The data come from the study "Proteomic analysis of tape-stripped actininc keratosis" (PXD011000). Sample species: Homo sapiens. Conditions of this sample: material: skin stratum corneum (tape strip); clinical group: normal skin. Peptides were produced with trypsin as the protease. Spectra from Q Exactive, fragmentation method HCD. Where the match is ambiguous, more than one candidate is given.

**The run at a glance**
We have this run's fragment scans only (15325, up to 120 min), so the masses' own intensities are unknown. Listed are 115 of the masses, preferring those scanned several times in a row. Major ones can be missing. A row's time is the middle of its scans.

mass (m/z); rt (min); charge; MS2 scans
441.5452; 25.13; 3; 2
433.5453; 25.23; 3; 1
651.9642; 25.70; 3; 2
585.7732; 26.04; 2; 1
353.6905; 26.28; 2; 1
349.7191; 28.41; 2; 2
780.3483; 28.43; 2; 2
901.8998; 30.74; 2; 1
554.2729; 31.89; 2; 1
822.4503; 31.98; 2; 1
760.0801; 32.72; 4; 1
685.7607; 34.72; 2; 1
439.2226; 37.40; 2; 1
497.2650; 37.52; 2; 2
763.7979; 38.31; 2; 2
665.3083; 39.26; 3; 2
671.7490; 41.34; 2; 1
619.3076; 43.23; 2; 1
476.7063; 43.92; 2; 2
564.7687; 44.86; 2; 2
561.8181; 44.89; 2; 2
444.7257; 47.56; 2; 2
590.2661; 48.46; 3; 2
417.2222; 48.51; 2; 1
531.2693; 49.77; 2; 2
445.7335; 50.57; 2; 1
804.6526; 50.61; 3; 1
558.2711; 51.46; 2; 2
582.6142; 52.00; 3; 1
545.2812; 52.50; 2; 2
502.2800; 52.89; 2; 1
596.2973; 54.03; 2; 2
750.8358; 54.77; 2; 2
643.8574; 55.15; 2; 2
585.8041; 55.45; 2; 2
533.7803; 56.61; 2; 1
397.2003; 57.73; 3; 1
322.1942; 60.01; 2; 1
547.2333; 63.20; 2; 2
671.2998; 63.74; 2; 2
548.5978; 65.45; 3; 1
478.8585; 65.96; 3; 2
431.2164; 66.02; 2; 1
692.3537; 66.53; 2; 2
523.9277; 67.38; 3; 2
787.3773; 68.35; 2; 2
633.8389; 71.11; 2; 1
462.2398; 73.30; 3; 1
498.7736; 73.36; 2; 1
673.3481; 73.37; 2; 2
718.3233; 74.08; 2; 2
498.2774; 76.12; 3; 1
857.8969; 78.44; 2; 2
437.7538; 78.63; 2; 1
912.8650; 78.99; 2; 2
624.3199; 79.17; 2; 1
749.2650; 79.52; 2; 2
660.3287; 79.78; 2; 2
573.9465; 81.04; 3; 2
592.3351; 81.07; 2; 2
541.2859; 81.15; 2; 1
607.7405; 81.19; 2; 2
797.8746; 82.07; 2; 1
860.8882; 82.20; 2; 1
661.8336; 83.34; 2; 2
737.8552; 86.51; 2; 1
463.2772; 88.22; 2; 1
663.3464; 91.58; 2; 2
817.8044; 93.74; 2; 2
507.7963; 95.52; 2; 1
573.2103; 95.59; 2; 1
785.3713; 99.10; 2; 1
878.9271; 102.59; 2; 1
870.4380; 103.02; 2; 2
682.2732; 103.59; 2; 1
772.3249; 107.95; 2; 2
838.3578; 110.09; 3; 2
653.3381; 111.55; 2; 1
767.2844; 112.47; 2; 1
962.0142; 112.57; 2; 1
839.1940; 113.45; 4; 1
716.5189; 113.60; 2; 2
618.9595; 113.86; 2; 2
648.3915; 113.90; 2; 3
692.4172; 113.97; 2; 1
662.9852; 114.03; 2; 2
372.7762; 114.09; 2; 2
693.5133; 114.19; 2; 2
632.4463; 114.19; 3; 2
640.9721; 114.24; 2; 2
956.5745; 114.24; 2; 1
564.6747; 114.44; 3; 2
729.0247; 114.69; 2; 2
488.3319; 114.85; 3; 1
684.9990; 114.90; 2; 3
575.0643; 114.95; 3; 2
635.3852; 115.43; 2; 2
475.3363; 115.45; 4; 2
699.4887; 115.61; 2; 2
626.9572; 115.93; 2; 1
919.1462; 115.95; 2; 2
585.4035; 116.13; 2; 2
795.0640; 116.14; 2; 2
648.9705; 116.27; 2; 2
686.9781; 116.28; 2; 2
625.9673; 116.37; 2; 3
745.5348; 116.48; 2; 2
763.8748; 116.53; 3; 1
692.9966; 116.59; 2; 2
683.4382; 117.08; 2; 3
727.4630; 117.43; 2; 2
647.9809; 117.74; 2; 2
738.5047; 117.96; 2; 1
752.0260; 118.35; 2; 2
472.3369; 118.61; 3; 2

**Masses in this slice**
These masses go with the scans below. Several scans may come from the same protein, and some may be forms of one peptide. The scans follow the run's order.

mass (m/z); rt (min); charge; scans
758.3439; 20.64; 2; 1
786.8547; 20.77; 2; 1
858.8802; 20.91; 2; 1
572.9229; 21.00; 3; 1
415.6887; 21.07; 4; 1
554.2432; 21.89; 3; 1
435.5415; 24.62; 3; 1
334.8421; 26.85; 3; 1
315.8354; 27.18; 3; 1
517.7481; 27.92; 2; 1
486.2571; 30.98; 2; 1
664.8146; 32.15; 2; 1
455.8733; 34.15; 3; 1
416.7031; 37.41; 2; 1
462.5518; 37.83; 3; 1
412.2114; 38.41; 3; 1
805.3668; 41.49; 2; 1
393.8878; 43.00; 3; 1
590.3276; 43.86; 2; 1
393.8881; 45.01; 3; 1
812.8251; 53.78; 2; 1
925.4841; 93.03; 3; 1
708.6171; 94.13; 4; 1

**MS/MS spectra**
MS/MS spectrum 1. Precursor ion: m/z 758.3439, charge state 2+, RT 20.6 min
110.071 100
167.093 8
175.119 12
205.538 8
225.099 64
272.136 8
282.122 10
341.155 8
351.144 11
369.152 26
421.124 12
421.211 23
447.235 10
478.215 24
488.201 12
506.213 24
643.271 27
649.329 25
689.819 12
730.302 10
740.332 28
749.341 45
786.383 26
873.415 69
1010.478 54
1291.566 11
Assignments:
175.119,y1 +R
447.235,y4 +SQG
649.329,y6 +TT
786.383,y7 +H
873.415,y8 +S
1010.478,y9 +H
689.819,y13^2
225.099,b2 +HS
282.122,b3 +G
369.152,b4 +S
506.213,b5 +H
643.271,b6 +H
730.302,b7 +S
351.144,b4-H2O
488.201,b5-H2O
341.155,a4
478.215,a5
749.341,precursor-H2O^2
110.071,Imm-H
Proposed sequence: HSGSHHSHTTSQGR (high)

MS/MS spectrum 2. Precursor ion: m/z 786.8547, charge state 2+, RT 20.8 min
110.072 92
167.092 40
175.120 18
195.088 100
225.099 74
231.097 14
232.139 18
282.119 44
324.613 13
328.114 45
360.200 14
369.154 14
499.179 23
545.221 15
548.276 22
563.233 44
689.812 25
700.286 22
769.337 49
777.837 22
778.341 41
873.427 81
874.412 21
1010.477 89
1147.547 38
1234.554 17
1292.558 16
Relative to scan 1, this peptide measures about 57.02 Da heavier. The peaks in common include scan 1's y1, y8, y9 and y13^2. Shifted by that mass: scan 1's b2 to 282.119 (b3 here), b5 to 563.233 (b6 here), b6 to 700.286 (b7 here).
Assignments:
175.120,y1 +R
232.139,y2 +G
360.200,y3 +Q
548.276,y5 +TS
873.427,y8 +SHT
1010.477,y9 +H
1147.547,y10 +H
1234.554,y11 +S
689.812,y13^2 +SG
195.088,b2 +GH
282.119,b3 +S
563.233,b6 +GSH
700.286,b7 +H
545.221,b6-H2O
167.092,a2
777.837,precursor-H2O^2
778.341,precursor-NH3^2
225.099,internal HS
369.154,internal HSGS
110.072,Imm-H
Proposed sequence: GHSGSHHSHTTSQGR (high)

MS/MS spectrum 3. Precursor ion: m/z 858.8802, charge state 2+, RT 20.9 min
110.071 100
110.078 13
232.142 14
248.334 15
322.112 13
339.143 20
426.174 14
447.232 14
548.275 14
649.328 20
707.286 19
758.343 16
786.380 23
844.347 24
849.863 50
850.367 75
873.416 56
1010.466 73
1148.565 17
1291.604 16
Against scan 2, this peptide measures about 144.05 Da heavier. The peaks in common include that scan's y2, y5, y8 and y9. Shifted by that mass: scan 2's b2 to 339.143 (b3 here), b3 to 426.174 (b4 here), b6 to 707.286 (b7 here), b7 to 844.347 (b8 here), y10 to 1291.604 (y12 here).
Assignments:
232.142,y2 +GR
447.232,y4 +SQ
548.275,y5 +T
649.328,y6 +T
786.380,y7 +H
873.416,y8 +S
1010.466,y9 +H
1291.604,y12 +GSH
758.343,y14^2 +HS
339.143,b3 +[Carbamidomethyl]-SGH
426.174,b4 +S
707.286,b7 +GSH
844.347,b8 +H
849.863,precursor-H2O^2
850.367,precursor-NH3^2
110.071,Imm-H
Proposed sequence: [Carbamidomethyl]-SGHSGSHHSHTTSQGR (medium)

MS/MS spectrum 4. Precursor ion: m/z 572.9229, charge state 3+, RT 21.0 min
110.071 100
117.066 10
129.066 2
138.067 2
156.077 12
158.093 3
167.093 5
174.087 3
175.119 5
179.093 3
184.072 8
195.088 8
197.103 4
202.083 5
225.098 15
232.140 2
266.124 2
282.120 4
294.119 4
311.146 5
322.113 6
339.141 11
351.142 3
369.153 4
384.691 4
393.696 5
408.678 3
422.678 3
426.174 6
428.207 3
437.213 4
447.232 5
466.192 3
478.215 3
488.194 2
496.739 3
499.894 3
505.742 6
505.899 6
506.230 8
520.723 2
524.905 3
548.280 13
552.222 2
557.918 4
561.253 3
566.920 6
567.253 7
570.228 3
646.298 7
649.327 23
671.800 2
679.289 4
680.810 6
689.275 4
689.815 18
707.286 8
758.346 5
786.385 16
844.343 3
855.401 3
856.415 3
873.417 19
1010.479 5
Compared with scan 2, the neutral mass is about 144.05 Da heavier. Shared peaks include that scan's y1, y2, y5, y8, y9 and y13^2. Shifted by that mass: that scan's b2 to 339.141 (b3 here), b3 to 426.174 (b4 here), b6 to 707.286 (b7 here), b7 to 844.343 (b8 here).
Assignments:
175.119,y1 +R
232.140,y2 +G
447.232,y4 +SQ
548.280,y5 +T
649.327,y6 +T
786.385,y7 +H
393.696,y7^2
873.417,y8 +S
437.213,y8^2
1010.479,y9 +H
505.742,y9^2
646.298,y12^2 +GSH
689.815,y13^2 +S
758.346,y14^2 +H
505.899,y14^3
524.905,y15^3 +G
202.083,b2 +[Carbamidomethyl]-SG
339.141,b3 +H
426.174,b4 +S
570.228,b6 +GS
707.286,b7 +H
844.343,b8 +H
422.678,b8^2
466.192,b9^2 +S
679.289,b13^2
158.093,y1-NH3
384.691,y7-H2O^2
855.401,y8-H2O
428.207,y8-H2O^2
496.739,y9-H2O^2
680.810,y13-H2O^2
184.072,b2-H2O
552.222,b6-H2O
689.275,b7-H2O
117.066,a1
174.087,a2
311.146,a3
566.920,precursor-H2O^3
567.253,precursor-NH3^3
167.093,internal GH-CO
195.088,internal GH
197.103,internal HS-CO
225.098,internal HS
282.120,internal GHS
369.153,internal HSGS
110.071,Imm-H
506.230,y14^3 iso1
Proposed sequence: [Carbamidomethyl]-SGHSGSHHSHTTSQGR (medium)

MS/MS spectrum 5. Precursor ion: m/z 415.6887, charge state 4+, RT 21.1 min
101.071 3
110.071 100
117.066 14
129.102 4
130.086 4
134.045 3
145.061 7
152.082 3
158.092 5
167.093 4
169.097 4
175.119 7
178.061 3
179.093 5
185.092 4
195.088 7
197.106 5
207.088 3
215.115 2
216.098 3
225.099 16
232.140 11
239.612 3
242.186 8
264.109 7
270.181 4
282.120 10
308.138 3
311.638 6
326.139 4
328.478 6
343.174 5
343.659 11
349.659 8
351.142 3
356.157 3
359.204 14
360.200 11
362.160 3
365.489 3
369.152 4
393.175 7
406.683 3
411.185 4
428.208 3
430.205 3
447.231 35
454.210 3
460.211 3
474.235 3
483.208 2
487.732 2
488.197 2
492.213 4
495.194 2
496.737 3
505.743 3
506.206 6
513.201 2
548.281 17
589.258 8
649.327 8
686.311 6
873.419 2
Relative to scan 2, the neutral mass is about 87.03 Da heavier. Recurring here: scan 2's y1, y2, y3, y5 and y8. Moved by the same mass: scan 2's b2 to 282.120 (b3 here), b3 to 369.152 (b4 here).
Assignments:
175.119,y1 +R
232.140,y2 +G
360.200,y3 +Q
447.231,y4 +S
548.281,y5 +T
649.327,y6 +T
873.419,y8 +SH
505.743,y9^2 +H
460.211,y13^3
145.061,b2 +SG
282.120,b3 +H
369.152,b4 +S
513.201,b6 +GS
506.206,b10^2
158.092,y1-NH3
215.115,y2-NH3
343.174,y3-NH3
430.205,y4-NH3
428.208,y8-H2O^2
496.737,y9-H2O^2
264.109,b3-H2O
351.142,b4-H2O
495.194,b6-H2O
117.066,a2
411.185,precursor-H2O^4
167.093,internal GH-CO
195.088,internal GH
197.106,internal HS-CO
207.088,internal HS-H2O
216.098,internal SQ
225.099,internal HS
362.160,internal SHH
101.071,Imm-Q
110.071,Imm-H
Proposed sequence: SGHSGSHHSHTTSQGR (high)

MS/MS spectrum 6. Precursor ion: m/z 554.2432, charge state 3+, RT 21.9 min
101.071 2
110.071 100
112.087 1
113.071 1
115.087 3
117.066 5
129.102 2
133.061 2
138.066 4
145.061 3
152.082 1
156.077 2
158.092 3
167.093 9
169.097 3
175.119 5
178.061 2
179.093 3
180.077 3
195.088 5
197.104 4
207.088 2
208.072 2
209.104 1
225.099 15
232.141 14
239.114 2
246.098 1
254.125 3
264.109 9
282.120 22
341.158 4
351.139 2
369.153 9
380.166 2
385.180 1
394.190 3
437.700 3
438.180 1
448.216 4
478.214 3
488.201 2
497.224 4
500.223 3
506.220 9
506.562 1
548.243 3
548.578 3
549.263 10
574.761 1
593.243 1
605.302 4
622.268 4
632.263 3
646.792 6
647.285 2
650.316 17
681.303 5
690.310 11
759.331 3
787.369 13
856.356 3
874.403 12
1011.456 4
Relative to scan 5, this peptide measures about 0.98 Da heavier. Recurring here: that scan's b2, b3, b4, y1 and y2. Moved by the same mass: scan 5's y4 to 448.216, y5 to 549.263, y6 to 650.316, y8 to 874.403.
Assignments:
175.119,y1 +R
232.141,y2 +G
448.216,y4 +SQ[Deamidated]
549.263,y5 +T
650.316,y6 +T
787.369,y7 +H
394.190,y7^2
874.403,y8 +S
437.700,y8^2
1011.456,y9 +H
574.761,y10^2 +H
646.792,y12^2 +GS
690.310,y13^2 +S
145.061,b2 +SG
282.120,b3 +H
369.153,b4 +S
158.092,y1-NH3
385.180,y7-H2O^2
497.224,y9-H2O^2
681.303,y13-H2O^2
264.109,b3-H2O
351.139,b4-H2O
117.066,a2
254.125,a3
341.158,a4
548.243,precursor-H2O^3
167.093,internal GH-CO
195.088,internal GH
197.104,internal HS-CO
207.088,internal HS-H2O
225.099,internal HS
239.114,internal HT
110.071,Imm-H
112.087,Imm-R-NH3
548.578,precursor-H2O^3 iso1
Proposed sequence: SGHSGSHHSHTTSQ[Deamidated]GR (high)

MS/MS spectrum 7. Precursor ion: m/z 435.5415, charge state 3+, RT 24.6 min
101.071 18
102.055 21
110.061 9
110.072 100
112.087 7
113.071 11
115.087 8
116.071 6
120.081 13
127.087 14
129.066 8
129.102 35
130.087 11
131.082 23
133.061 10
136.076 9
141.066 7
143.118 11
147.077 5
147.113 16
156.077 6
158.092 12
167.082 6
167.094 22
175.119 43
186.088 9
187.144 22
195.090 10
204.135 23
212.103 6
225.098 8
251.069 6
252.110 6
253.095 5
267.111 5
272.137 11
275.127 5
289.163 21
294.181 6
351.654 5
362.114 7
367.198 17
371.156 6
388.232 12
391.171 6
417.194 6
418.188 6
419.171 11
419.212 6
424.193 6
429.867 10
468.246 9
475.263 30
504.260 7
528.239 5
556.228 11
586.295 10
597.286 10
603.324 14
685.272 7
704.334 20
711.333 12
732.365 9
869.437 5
Assignments:
175.119,y1 +R
289.163,y2 +N
388.232,y3 +V
475.263,y4 +S
603.324,y5 +Q
732.365,y6 +E
212.103,b2 +[Delta:H(2)C(2)]-QG
351.654,b6^2
158.092,y1-NH3
272.137,y2-NH3
586.295,y5-NH3
418.188,b4-H2O
419.171,b4-NH3
556.228,b5-NH3
685.272,b6-NH3
127.087,a1
429.867,precursor-NH3^3
225.098,internal SH
267.111,internal HE
275.127,internal HH
101.071,Imm-Q
102.055,Imm-E
110.072,Imm-H
112.087,Imm-R-NH3
Proposed sequence: [Delta:H(2)C(2)]-QGSHHEQSVNR (medium)

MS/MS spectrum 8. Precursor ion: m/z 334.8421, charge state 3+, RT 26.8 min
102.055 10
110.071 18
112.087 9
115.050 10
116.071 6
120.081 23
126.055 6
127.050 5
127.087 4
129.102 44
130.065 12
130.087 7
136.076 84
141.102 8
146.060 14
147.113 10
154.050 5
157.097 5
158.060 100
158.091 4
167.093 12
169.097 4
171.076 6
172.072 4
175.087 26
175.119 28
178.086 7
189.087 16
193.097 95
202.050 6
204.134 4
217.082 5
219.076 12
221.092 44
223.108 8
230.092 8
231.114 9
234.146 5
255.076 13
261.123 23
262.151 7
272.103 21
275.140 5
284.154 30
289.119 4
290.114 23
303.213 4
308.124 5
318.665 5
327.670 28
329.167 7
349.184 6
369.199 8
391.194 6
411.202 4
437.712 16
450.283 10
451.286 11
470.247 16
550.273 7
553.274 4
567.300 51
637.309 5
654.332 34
Assignments:
175.119,y1 +R
369.199,y2 +H[Carbamidomethyl]
470.247,y3 +T
567.300,y4 +P
284.154,y4^2
654.332,y5 +S
327.670,y5^2
437.712,y7^2 +GY
349.184,b3 +KGY
158.091,y1-NH3
550.273,y4-NH3
637.309,y5-NH3
318.665,y5-H2O^2
169.097,b2-NH3
329.167,precursor-NH3^3
290.114,internal GYS-H2O
308.124,internal GYS
110.071,Imm-H
112.087,Imm-R-NH3
136.076,Imm-Y
Proposed sequence: KGYSPTH[Carbamidomethyl]R (fairly high)

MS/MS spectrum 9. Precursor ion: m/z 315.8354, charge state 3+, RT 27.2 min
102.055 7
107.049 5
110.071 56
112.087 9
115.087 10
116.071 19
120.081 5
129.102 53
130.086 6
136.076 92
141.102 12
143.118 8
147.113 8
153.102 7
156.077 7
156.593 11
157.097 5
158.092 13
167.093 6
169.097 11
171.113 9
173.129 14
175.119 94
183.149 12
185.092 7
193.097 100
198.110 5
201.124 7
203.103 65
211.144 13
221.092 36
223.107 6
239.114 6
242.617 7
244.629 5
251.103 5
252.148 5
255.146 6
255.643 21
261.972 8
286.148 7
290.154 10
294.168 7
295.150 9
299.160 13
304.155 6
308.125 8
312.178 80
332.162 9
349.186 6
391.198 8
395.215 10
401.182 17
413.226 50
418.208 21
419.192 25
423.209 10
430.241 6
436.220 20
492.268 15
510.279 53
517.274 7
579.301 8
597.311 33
Compared with scan 8, the neutral mass is about 57.02 Da lighter. Shared peaks include scan 8's b3 and y1. Moved by the same mass, divided by the ion's charge: that scan's y2 to 312.178, y3 to 413.226, y4 to 510.279, y4^2 to 255.643, y5 to 597.311.
Assignments:
175.119,y1 +R
312.178,y2 +H
156.593,y2^2
413.226,y3 +T
510.279,y4 +P
255.643,y4^2
597.311,y5 +S
299.160,y5^2
349.186,b3 +KGY
436.220,b4 +S
158.092,y1-NH3
294.168,y2-H2O
295.150,y2-NH3
395.215,y3-H2O
198.110,y3-H2O^2
492.268,y4-H2O
579.301,y5-H2O
290.154,y5-H2O^2
169.097,b2-NH3
332.162,b3-NH3
418.208,b4-H2O
419.192,b4-NH3
157.097,internal SP-CO
185.092,internal SP
193.097,internal GY-CO
221.092,internal GY
223.107,internal YS-CO
239.114,internal TH
251.103,internal YS
308.125,internal GYS
110.071,Imm-H
112.087,Imm-R-NH3
136.076,Imm-Y
Proposed sequence: KGYSPTHR (high)

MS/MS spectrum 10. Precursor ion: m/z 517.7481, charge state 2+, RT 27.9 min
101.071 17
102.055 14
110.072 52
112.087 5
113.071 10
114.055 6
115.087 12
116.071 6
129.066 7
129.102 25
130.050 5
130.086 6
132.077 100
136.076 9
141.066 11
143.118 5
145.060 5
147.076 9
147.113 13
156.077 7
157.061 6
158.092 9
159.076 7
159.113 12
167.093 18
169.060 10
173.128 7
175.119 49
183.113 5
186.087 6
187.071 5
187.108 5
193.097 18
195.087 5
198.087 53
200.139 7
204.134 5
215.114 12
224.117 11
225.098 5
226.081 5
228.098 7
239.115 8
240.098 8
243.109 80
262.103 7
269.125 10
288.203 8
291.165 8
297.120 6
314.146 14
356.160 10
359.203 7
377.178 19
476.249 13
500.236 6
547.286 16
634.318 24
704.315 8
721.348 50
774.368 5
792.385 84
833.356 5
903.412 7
Assignments:
175.119,y1 +R
377.178,y3 +SD
476.249,y4 +V
547.286,y5 +A
634.318,y6 +S
721.348,y7 +S
792.385,y8 +A
243.109,b2 +[Carbamidomethyl]-GQ
314.146,b3 +A
158.092,y1-NH3
704.315,y7-NH3
774.368,y8-H2O
903.412,y9-NH3
225.098,b2-H2O
226.081,b2-NH3
297.120,b3-NH3
215.114,a2
141.066,internal AS-H2O
159.076,internal AS
159.113,internal VS-CO
187.108,internal VS
101.071,Imm-Q
112.087,Imm-R-NH3
Proposed sequence: [Carbamidomethyl]-GQASSAVSDR (medium)

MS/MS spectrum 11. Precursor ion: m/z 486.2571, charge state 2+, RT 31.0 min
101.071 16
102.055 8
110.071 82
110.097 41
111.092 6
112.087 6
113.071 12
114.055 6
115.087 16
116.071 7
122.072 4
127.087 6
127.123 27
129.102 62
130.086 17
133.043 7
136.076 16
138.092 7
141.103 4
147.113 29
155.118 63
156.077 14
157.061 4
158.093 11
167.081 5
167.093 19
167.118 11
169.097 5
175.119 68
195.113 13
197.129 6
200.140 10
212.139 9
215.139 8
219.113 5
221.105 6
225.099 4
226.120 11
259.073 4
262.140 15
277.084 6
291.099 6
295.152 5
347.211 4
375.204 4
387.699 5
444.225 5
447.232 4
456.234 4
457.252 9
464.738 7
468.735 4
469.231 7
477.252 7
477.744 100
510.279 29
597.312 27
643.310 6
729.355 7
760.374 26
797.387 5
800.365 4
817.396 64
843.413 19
Compared with scan 9, this peptide measures about 26.02 Da heavier. Recurring here: scan 9's y1, y4 and y5. Moved by the same mass: that scan's b3 to 375.204.
Assignments:
175.119,y1 +R
510.279,y4 +PTH
597.312,y5 +S
760.374,y6 +Y
817.396,y7 +G
155.118,b1 +[Delta:H(2)C(2)]-K
212.139,b2 +G
375.204,b3 +Y
797.387,b7
158.093,y1-NH3
295.152,y2-NH3
800.365,y7-NH3
195.113,b2-NH3
444.225,b4-H2O
643.310,b6-NH3
127.123,a1
347.211,a3
477.252,precursor-H2O^2
477.744,precursor-NH3^2
110.071,Imm-H
112.087,Imm-R-NH3
136.076,Imm-Y
Proposed sequence: [Delta:H(2)C(2)]-KGYSPTHR (fairly high)

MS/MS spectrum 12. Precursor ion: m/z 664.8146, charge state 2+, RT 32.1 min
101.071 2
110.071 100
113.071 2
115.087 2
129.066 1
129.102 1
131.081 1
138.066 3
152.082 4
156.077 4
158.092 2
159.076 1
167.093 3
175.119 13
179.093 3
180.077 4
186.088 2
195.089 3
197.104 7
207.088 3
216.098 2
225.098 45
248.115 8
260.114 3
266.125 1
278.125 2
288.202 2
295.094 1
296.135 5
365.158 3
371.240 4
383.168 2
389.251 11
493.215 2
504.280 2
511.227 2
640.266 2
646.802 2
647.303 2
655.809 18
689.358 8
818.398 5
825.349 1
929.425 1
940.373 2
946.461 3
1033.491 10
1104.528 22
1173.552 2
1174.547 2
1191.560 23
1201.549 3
Assignments:
175.119,y1 +R
288.202,y2 +I
389.251,y3 +T
504.280,y4 +D
689.358,y6 +GQ
818.398,y7 +E
946.461,y8 +Q
1033.491,y9 +S
1104.528,y10 +A
1191.560,y11 +S
225.098,b2 +HS
296.135,b3 +A
383.168,b4 +S
511.227,b5 +Q
640.266,b6 +E
825.349,b8 +GQ
940.373,b9 +D
158.092,y1-NH3
371.240,y3-H2O
929.425,y8-NH3
1173.552,y11-H2O
207.088,b2-H2O
278.125,b3-H2O
365.158,b4-H2O
493.215,b5-H2O
197.104,a2
655.809,precursor-H2O^2
131.081,internal SA-CO
159.076,internal SA
186.088,internal GQ
216.098,internal SQ
101.071,Imm-Q
110.071,Imm-H
1174.547,y11-H2O iso1
Proposed sequence: HSASQEGQDTIR (high)

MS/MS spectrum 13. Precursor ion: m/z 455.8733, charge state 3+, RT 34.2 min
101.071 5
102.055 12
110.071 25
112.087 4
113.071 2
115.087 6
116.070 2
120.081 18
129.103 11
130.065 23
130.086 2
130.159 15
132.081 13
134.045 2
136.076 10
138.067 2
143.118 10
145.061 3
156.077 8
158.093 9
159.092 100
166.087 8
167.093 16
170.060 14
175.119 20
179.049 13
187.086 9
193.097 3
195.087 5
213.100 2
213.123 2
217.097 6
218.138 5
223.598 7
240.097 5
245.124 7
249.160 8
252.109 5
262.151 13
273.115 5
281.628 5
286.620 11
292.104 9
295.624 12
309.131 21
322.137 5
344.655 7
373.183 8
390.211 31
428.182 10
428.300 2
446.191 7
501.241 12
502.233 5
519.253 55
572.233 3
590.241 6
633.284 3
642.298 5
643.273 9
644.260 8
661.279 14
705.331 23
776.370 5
Assignments:
175.119,y1 +R
262.151,y2 +S
390.211,y3 +Q
519.253,y4 +E
705.331,y5 +W
776.370,y6 +A
309.131,b2 +[Carbamidomethyl]-NH
446.191,b3 +H
223.598,b3^2
252.109,b4^2 +G
590.241,b5 +S
295.624,b5^2
661.279,b6 +A
158.093,y1-NH3
245.124,y2-NH3
373.183,y3-NH3
501.241,y4-H2O
344.655,y5-NH3^2
292.104,b2-NH3
428.182,b3-H2O
572.233,b5-H2O
286.620,b5-H2O^2
643.273,b6-H2O
322.137,b6-H2O^2
633.284,a6
145.061,internal GS
167.093,internal HG-CO
195.087,internal HG
101.071,Imm-Q
102.055,Imm-E
110.071,Imm-H
112.087,Imm-R-NH3
159.092,Imm-W
Proposed sequence: [Carbamidomethyl]-NHHGSAWEQSR (medium)

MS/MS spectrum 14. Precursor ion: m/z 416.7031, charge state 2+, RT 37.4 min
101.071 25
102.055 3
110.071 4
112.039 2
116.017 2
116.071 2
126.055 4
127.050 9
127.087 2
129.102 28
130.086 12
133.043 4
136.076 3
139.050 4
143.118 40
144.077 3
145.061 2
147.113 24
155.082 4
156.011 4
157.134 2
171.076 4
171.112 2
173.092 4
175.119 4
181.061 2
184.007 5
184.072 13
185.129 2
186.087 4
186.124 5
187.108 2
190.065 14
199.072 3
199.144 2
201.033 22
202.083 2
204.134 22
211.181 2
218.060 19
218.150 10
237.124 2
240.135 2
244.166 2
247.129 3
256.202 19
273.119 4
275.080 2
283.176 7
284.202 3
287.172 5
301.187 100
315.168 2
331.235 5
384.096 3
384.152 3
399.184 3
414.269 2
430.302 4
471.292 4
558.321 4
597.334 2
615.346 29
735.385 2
Assignments:
147.113,y1 +K
204.134,y2 +G
301.187,y3 +P
414.269,y4 +L
471.292,y5 +G
558.321,y6 +S
615.346,y7 +G
218.060,b2 +GC[Carbamidomethyl]
275.080,b3 +G
129.102,y1-H2O
130.086,y1-NH3
186.124,y2-H2O
187.108,y2-NH3
283.176,y3-H2O
597.334,y7-H2O
190.065,a2
127.050,internal GS-H2O
127.087,internal PG-CO
143.118,internal GL-CO
145.061,internal GS
155.082,internal PG
171.112,internal GL
184.072,internal GSG-H2O
202.083,internal GSG
315.168,internal GSGL
133.043,Imm-C(cam)
Proposed sequence: GC[Carbamidomethyl]GSGLPGK (high)

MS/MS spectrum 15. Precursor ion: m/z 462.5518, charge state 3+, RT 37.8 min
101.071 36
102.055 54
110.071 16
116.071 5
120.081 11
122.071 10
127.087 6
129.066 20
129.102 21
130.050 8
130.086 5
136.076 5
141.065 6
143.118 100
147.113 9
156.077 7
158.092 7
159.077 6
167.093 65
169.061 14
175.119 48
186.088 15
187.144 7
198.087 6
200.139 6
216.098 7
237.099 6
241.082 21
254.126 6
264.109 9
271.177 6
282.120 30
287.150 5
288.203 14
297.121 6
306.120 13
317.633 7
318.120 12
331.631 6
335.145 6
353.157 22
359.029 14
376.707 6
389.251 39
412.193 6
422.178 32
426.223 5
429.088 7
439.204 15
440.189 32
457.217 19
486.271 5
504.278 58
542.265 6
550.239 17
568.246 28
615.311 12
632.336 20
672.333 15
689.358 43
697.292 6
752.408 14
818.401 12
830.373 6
Against scan 12, the neutral mass is about 57.02 Da heavier. Recurring here: scan 12's y1, y2, y3, y4, y6 and y7. Shifted by that mass: that scan's b2 to 282.120, b3 to 353.157, b4 to 440.189, b5 to 568.246, b6 to 697.292.
Assignments:
175.119,y1 +R
288.203,y2 +I
389.251,y3 +T
504.278,y4 +D
632.336,y5 +Q
689.358,y6 +G
818.401,y7 +E
282.120,b2 +[Carbamidomethyl]-HS
353.157,b3 +A
440.189,b4 +S
568.246,b5 +Q
697.292,b6 +E
158.092,y1-NH3
271.177,y2-NH3
486.271,y4-H2O
615.311,y5-NH3
672.333,y6-NH3
264.109,b2-H2O
335.145,b3-H2O
422.178,b4-H2O
550.239,b5-H2O
167.093,a1
254.126,a2
412.193,a4
141.065,internal SA-H2O
159.077,internal SA
186.088,internal GQ
198.087,internal SQ-H2O
216.098,internal SQ
101.071,Imm-Q
102.055,Imm-E
110.071,Imm-H
Proposed sequence: [Carbamidomethyl]-HSASQEGQDTIR (low) / H[Carbamidomethyl]SASQEGQDTIR (very low)
The site of the modification is ambiguous.

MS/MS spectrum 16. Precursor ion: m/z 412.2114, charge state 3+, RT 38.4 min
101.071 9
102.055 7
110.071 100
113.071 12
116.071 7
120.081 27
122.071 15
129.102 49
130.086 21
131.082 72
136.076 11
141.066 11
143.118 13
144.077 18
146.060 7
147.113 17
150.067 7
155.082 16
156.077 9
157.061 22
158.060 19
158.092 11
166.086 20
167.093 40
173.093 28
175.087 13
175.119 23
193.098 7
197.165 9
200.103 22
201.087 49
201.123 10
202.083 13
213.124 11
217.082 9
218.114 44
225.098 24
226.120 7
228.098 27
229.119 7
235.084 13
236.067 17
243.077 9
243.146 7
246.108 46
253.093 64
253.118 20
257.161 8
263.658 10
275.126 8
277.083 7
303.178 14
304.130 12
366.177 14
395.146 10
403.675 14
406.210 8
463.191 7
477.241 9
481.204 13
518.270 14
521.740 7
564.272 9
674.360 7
Assignments:
147.113,y1 +K
263.658,y4^2 +HNK
253.093,b2 +DH
366.177,b3 +L
481.204,b4 +D
129.102,y1-H2O
130.086,y1-NH3
235.084,b2-H2O
463.191,b4-H2O
225.098,a2
406.210,precursor-H2O^3
110.071,Imm-H
Proposed sequence: DHLDIDHNKK (high)

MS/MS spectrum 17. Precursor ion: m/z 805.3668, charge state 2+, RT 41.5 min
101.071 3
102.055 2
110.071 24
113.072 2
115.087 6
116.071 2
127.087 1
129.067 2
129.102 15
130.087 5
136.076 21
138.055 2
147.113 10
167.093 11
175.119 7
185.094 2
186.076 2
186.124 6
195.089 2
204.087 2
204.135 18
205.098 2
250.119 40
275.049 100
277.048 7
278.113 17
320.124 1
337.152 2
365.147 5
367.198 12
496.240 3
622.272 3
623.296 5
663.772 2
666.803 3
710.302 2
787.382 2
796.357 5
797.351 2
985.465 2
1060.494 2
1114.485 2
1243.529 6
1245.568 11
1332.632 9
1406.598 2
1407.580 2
Assignments:
147.113,y1 +K
204.135,y2 +G
367.198,y3 +Y
496.240,y4 +E
1245.568,y10
623.296,y10^2
1332.632,y11 +S
666.803,y11^2
278.113,b2 +[Carbamidomethyl]-GY
365.147,b3 +S
1114.485,b9
1243.529,b10 +E
622.272,b10^2
1406.598,b11 +Y
129.102,y1-H2O
130.087,y1-NH3
186.124,y2-H2O
250.119,a2
337.152,a3
796.357,precursor-H2O^2
185.094,internal SP
102.055,Imm-E
110.071,Imm-H
136.076,Imm-Y
Proposed sequence: [Carbamidomethyl]-GYSPTHREEEYGK (medium)

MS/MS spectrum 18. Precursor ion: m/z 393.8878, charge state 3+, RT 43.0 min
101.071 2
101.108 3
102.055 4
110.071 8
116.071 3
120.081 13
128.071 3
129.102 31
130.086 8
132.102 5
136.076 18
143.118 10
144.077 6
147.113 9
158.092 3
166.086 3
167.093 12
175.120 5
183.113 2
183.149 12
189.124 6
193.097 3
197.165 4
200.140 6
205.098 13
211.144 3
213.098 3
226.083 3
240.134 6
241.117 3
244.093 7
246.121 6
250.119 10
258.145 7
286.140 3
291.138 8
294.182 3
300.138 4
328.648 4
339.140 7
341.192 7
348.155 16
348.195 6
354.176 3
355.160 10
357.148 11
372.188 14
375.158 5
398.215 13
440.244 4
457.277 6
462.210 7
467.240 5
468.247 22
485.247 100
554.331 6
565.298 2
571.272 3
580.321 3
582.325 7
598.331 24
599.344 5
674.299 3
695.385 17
Assignments:
147.113,y1 +K
341.192,y2 +H[Carbamidomethyl]
398.215,y3 +G
485.247,y4 +S
598.331,y5 +I
695.385,y6 +P
348.195,y6^2
258.145,b2 +KE
372.188,b3 +N
582.325,b5 +LP
129.102,y1-H2O
130.086,y1-NH3
467.240,y4-H2O
580.321,y5-H2O
240.134,b2-H2O
241.117,b2-NH3
354.176,b3-H2O
355.160,b3-NH3
468.247,b4-NH3
565.298,b5-NH3
101.108,a1
554.331,a5
183.149,internal LP-CO
211.144,internal LP
226.083,internal EN-H2O
244.093,internal EN
339.140,internal SGH[Carbamidomethyl]
102.055,Imm-E
110.071,Imm-H
Proposed sequence: KENLPISGH[Carbamidomethyl]K (fairly high)

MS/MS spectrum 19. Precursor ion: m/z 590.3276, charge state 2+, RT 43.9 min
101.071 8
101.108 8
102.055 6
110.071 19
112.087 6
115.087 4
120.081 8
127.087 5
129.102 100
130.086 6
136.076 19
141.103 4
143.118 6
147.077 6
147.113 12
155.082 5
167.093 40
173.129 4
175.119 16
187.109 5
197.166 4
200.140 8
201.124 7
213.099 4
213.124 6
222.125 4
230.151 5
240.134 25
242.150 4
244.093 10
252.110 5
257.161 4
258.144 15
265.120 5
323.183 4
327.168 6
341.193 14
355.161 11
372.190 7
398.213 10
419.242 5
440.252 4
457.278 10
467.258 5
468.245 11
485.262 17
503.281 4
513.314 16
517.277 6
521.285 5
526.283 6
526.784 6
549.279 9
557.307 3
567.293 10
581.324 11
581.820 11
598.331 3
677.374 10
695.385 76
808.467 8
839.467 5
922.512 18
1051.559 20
Same neutral mass as scan 18, at another charge. Recurring here: that scan's b2, b3, y1, y2, y3, y5 and y6.
Assignments:
147.113,y1 +K
341.193,y2 +H[Carbamidomethyl]
398.213,y3 +G
598.331,y5 +IS
695.385,y6 +P
808.467,y7 +L
922.512,y8 +N
1051.559,y9 +E
526.283,y9^2
258.144,b2 +KE
372.190,b3 +N
839.467,b8
517.277,b9^2 +H[Carbamidomethyl]
129.102,y1-H2O
130.086,y1-NH3
323.183,y2-H2O
677.374,y6-H2O
240.134,b2-H2O
355.161,b3-NH3
467.258,b4-H2O
468.245,b4-NH3
101.108,a1
230.151,a2
581.324,precursor-H2O^2
581.820,precursor-NH3^2
173.129,internal IS-CO
201.124,internal IS
244.093,internal EN
252.110,internal GH[Carbamidomethyl]
549.279,internal PISGH[Carbamidomethyl]
102.055,Imm-E
110.071,Imm-H
526.784,y9^2 iso1
Proposed sequence: KENLPISGH[Carbamidomethyl]K (fairly high)

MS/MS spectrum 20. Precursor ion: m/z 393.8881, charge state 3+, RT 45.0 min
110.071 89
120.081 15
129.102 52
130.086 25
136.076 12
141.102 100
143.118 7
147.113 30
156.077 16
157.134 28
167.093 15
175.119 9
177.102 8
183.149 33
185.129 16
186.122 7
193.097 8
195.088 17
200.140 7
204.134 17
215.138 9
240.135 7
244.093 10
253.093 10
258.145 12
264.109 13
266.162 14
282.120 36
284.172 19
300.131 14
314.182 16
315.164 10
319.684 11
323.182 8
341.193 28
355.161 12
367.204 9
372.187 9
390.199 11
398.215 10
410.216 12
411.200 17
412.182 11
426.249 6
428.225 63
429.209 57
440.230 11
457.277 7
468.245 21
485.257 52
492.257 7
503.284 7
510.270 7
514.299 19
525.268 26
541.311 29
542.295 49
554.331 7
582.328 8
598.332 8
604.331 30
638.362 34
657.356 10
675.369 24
Assignments:
147.113,y1 +K
284.172,y2 +H
341.193,y3 +G
428.225,y4 +S
541.311,y5 +I
638.362,y6 +P
319.684,y6^2
186.122,b1 +[Carbamidomethyl]-K
315.164,b2 +E
429.209,b3 +N
542.295,b4 +L
129.102,y1-H2O
130.086,y1-NH3
266.162,y2-H2O
323.182,y3-H2O
410.216,y4-H2O
411.200,b3-H2O
412.182,b3-NH3
525.268,b4-NH3
440.230,b8-NH3^2
514.299,a4
167.093,internal GH-CO
195.088,internal GH
240.135,internal ISG-H2O
244.093,internal EN
258.145,internal ISG
264.109,internal SGH-H2O
282.120,internal SGH
492.257,internal PISGH
110.071,Imm-H
Proposed sequence: [Carbamidomethyl]-KENLPISGHK (medium)

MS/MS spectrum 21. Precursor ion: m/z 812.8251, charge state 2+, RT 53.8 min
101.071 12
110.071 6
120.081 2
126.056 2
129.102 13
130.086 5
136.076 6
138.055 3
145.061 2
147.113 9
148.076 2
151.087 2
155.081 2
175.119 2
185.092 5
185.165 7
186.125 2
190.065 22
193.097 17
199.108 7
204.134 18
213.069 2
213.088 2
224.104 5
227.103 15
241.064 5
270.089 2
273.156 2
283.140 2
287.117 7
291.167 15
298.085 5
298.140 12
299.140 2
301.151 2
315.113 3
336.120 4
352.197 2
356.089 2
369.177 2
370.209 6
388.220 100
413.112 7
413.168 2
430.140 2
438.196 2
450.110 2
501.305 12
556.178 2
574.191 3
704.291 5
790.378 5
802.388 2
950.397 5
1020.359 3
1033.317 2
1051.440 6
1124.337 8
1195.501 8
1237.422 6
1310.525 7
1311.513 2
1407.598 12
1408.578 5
Assignments:
147.113,y1 +K
204.134,y2 +G
291.167,y3 +S
388.220,y4 +P
501.305,y5 +L
790.378,y7 +C[Carbamidomethyl]E
950.397,y8 +C[Carbamidomethyl]
1051.440,y9 +T
1195.501,y11 +GS
1310.525,y12 +D
1407.598,y13 +P
704.291,y13^2
315.113,b2 +[Carbamidomethyl]-C[Carbamidomethyl]P
430.140,b3 +D
574.191,b5 +GS
1124.337,b9
1237.422,b10 +L
129.102,y1-H2O
130.086,y1-NH3
186.125,y2-H2O
273.156,y3-H2O
370.209,y4-H2O
556.178,b5-H2O
190.065,a1
287.117,a2
145.061,internal GS
185.092,internal PS
213.088,internal PD
450.110,internal C[Carbamidomethyl]C[Carbamidomethyl]E
Proposed sequence: [Carbamidomethyl]-C[Carbamidomethyl]PDGSTC[Carbamidomethyl]C[Carbamidomethyl]ELPSGK (fairly high)

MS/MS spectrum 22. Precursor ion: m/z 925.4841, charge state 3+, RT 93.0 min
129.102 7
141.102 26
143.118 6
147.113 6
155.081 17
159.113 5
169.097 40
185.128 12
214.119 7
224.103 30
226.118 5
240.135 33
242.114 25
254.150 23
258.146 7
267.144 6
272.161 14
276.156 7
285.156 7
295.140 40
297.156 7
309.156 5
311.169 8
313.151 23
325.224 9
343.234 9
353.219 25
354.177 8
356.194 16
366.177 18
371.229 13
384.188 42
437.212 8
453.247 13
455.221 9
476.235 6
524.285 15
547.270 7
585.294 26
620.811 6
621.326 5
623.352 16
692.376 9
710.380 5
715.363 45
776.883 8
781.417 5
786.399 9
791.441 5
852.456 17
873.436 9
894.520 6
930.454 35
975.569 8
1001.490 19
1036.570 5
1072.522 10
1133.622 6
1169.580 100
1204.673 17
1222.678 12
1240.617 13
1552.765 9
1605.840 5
Assignments:
147.113,y1 +K
276.156,y2 +E
476.235,y4 +AE
547.270,y5 +A
715.363,y7 +PA
786.399,y8 +A
873.436,y9 +S
930.454,y10 +G
1001.490,y11 +A
1072.522,y12 +A
1169.580,y13 +P
585.294,y13^2
1240.617,y14 +A
620.811,y14^2
1552.765,y18
776.883,y18^2
185.128,b2 +LA
272.161,b3 +S
371.229,b4 +V
1222.678,b15
129.102,y1-H2O
258.146,y2-H2O
254.150,b3-H2O
353.219,b4-H2O
975.569,b12-H2O
1133.622,b14-H2O
1204.673,b15-H2O
343.234,a4
141.102,internal PA-CO
155.081,internal PG
169.097,internal PA
214.119,internal AAA
224.103,internal PGS-H2O
226.118,internal PAG
240.135,internal AAP
242.114,internal PGS
285.156,internal GGAV
297.156,internal AAPG
311.169,internal AAPA
313.151,internal APGS
354.177,internal PAGGA
384.188,internal PGSAA
453.247,internal PAGGAV
Proposed sequence: LASVPAGGAVAVSAAPGSAAPAAGSAPAAAEEK (high)

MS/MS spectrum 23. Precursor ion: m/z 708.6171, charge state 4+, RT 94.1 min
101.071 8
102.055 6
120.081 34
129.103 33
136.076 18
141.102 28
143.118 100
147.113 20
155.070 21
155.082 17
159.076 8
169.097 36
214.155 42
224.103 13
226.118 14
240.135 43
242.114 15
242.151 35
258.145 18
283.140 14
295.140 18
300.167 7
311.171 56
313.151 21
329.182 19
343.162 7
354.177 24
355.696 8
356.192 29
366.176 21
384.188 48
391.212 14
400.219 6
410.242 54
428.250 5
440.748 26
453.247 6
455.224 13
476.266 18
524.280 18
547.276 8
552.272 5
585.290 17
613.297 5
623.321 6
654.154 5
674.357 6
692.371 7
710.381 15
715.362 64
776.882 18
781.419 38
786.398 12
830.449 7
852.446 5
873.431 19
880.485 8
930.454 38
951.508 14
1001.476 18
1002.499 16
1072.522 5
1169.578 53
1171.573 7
Relative to scan 22, the neutral mass is about 57.01 Da heavier. Shared peaks include scan 22's y8, y9, y10, y11, y12, y13, y13^2 and y18^2. Shifted by that mass: that scan's b4 to 428.250.
Assignments:
147.113,y1 +K
547.276,y5
715.362,y7 +PA
786.398,y8 +A
873.431,y9 +S
930.454,y10 +G
1001.476,y11 +A
1072.522,y12 +A
1169.578,y13 +P
585.290,y13^2
776.882,y18^2
242.151,b2 +[Carbamidomethyl]-LA
329.182,b3 +S
428.250,b4 +V
710.381,b8
781.419,b9 +A
880.485,b10 +V
129.103,y1-H2O
258.145,y2-H2O
311.171,b3-H2O
410.242,b4-H2O
692.371,b8-H2O
143.118,a1
214.155,a2
141.102,internal PA-CO
155.082,internal PG
159.076,internal AS
169.097,internal PA
224.103,internal PGS-H2O
226.118,internal PAG
240.135,internal AAP
242.114,internal PGS
283.140,internal PAGG
313.151,internal APGS
343.162,internal AAAE
354.177,internal PAGGA
384.188,internal PGSAA
453.247,internal PAGGAV
455.224,internal PAAGSA
102.055,Imm-E
Proposed sequence: [Carbamidomethyl]-LASVPAGGAVAVSAAPGSAAPAAGSAPAAAEEK (medium)

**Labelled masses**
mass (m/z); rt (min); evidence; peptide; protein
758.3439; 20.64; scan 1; HSGSHHSHTTSQGR; FLG
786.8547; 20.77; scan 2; GHSGSHHSHTTSQGR; FLG
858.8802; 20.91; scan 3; [Carbamidomethyl]-SGHSGSHHSHTTSQGR (uncertain); FLG, if the peptide is right
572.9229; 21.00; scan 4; [Carbamidomethyl]-SGHSGSHHSHTTSQGR (uncertain); FLG, if the peptide is right
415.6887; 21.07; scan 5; SGHSGSHHSHTTSQGR; FLG
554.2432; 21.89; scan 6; SGHSGSHHSHTTSQ[Deamidated]GR; FLG
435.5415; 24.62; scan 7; [Delta:H(2)C(2)]-QGSHHEQSVNR (uncertain); FLG, if the peptide is right
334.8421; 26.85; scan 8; KGYSPTH[Carbamidomethyl]R; FLG
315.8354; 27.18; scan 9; KGYSPTHR; FLG
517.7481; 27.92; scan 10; [Carbamidomethyl]-GQASSAVSDR (uncertain); FLG, if the peptide is right
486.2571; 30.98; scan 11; [Delta:H(2)C(2)]-KGYSPTHR; FLG
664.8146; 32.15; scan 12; HSASQEGQDTIR; FLG
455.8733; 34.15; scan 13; [Carbamidomethyl]-NHHGSAWEQSR (uncertain); FLG, if the peptide is right
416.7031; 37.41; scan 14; GC[Carbamidomethyl]GSGLPGK; LYPD3
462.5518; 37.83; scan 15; [Carbamidomethyl]-HSASQEGQDTIR (uncertain); FLG, if the peptide is right
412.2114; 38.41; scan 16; DHLDIDHNKK; FLG
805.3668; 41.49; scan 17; [Carbamidomethyl]-GYSPTHREEEYGK (uncertain); FLG, if the peptide is right
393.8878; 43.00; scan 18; KENLPISGH[Carbamidomethyl]K; FLG
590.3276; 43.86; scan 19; KENLPISGH[Carbamidomethyl]K; FLG
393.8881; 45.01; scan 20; [Carbamidomethyl]-KENLPISGHK (uncertain); FLG, if the peptide is right
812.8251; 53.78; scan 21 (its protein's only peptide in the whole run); [Carbamidomethyl]-C[Carbamidomethyl]PDGSTC[Carbamidomethyl]C[Carbamidomethyl]ELPSGK; GRN (rests on one peptide)
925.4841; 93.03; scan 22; LASVPAGGAVAVSAAPGSAAPAAGSAPAAAEEK; RPLP2
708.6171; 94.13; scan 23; [Carbamidomethyl]-LASVPAGGAVAVSAAPGSAAPAAGSAPAAAEEK (uncertain); RPLP2, if the peptide is right

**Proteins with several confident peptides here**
- Scans 1, 2, 5, 6, 8, 9, 11, 12, 16, 18 and 19: 7 peptides of Filaggrin (FLG, P20930). These scans cover residues 59-68, 91-100, 162-169, 506-517 and 539-554 of its 4061 residues. Scans 3, 4, 7, 10, 13, 15, 17 and 20 may belong here too.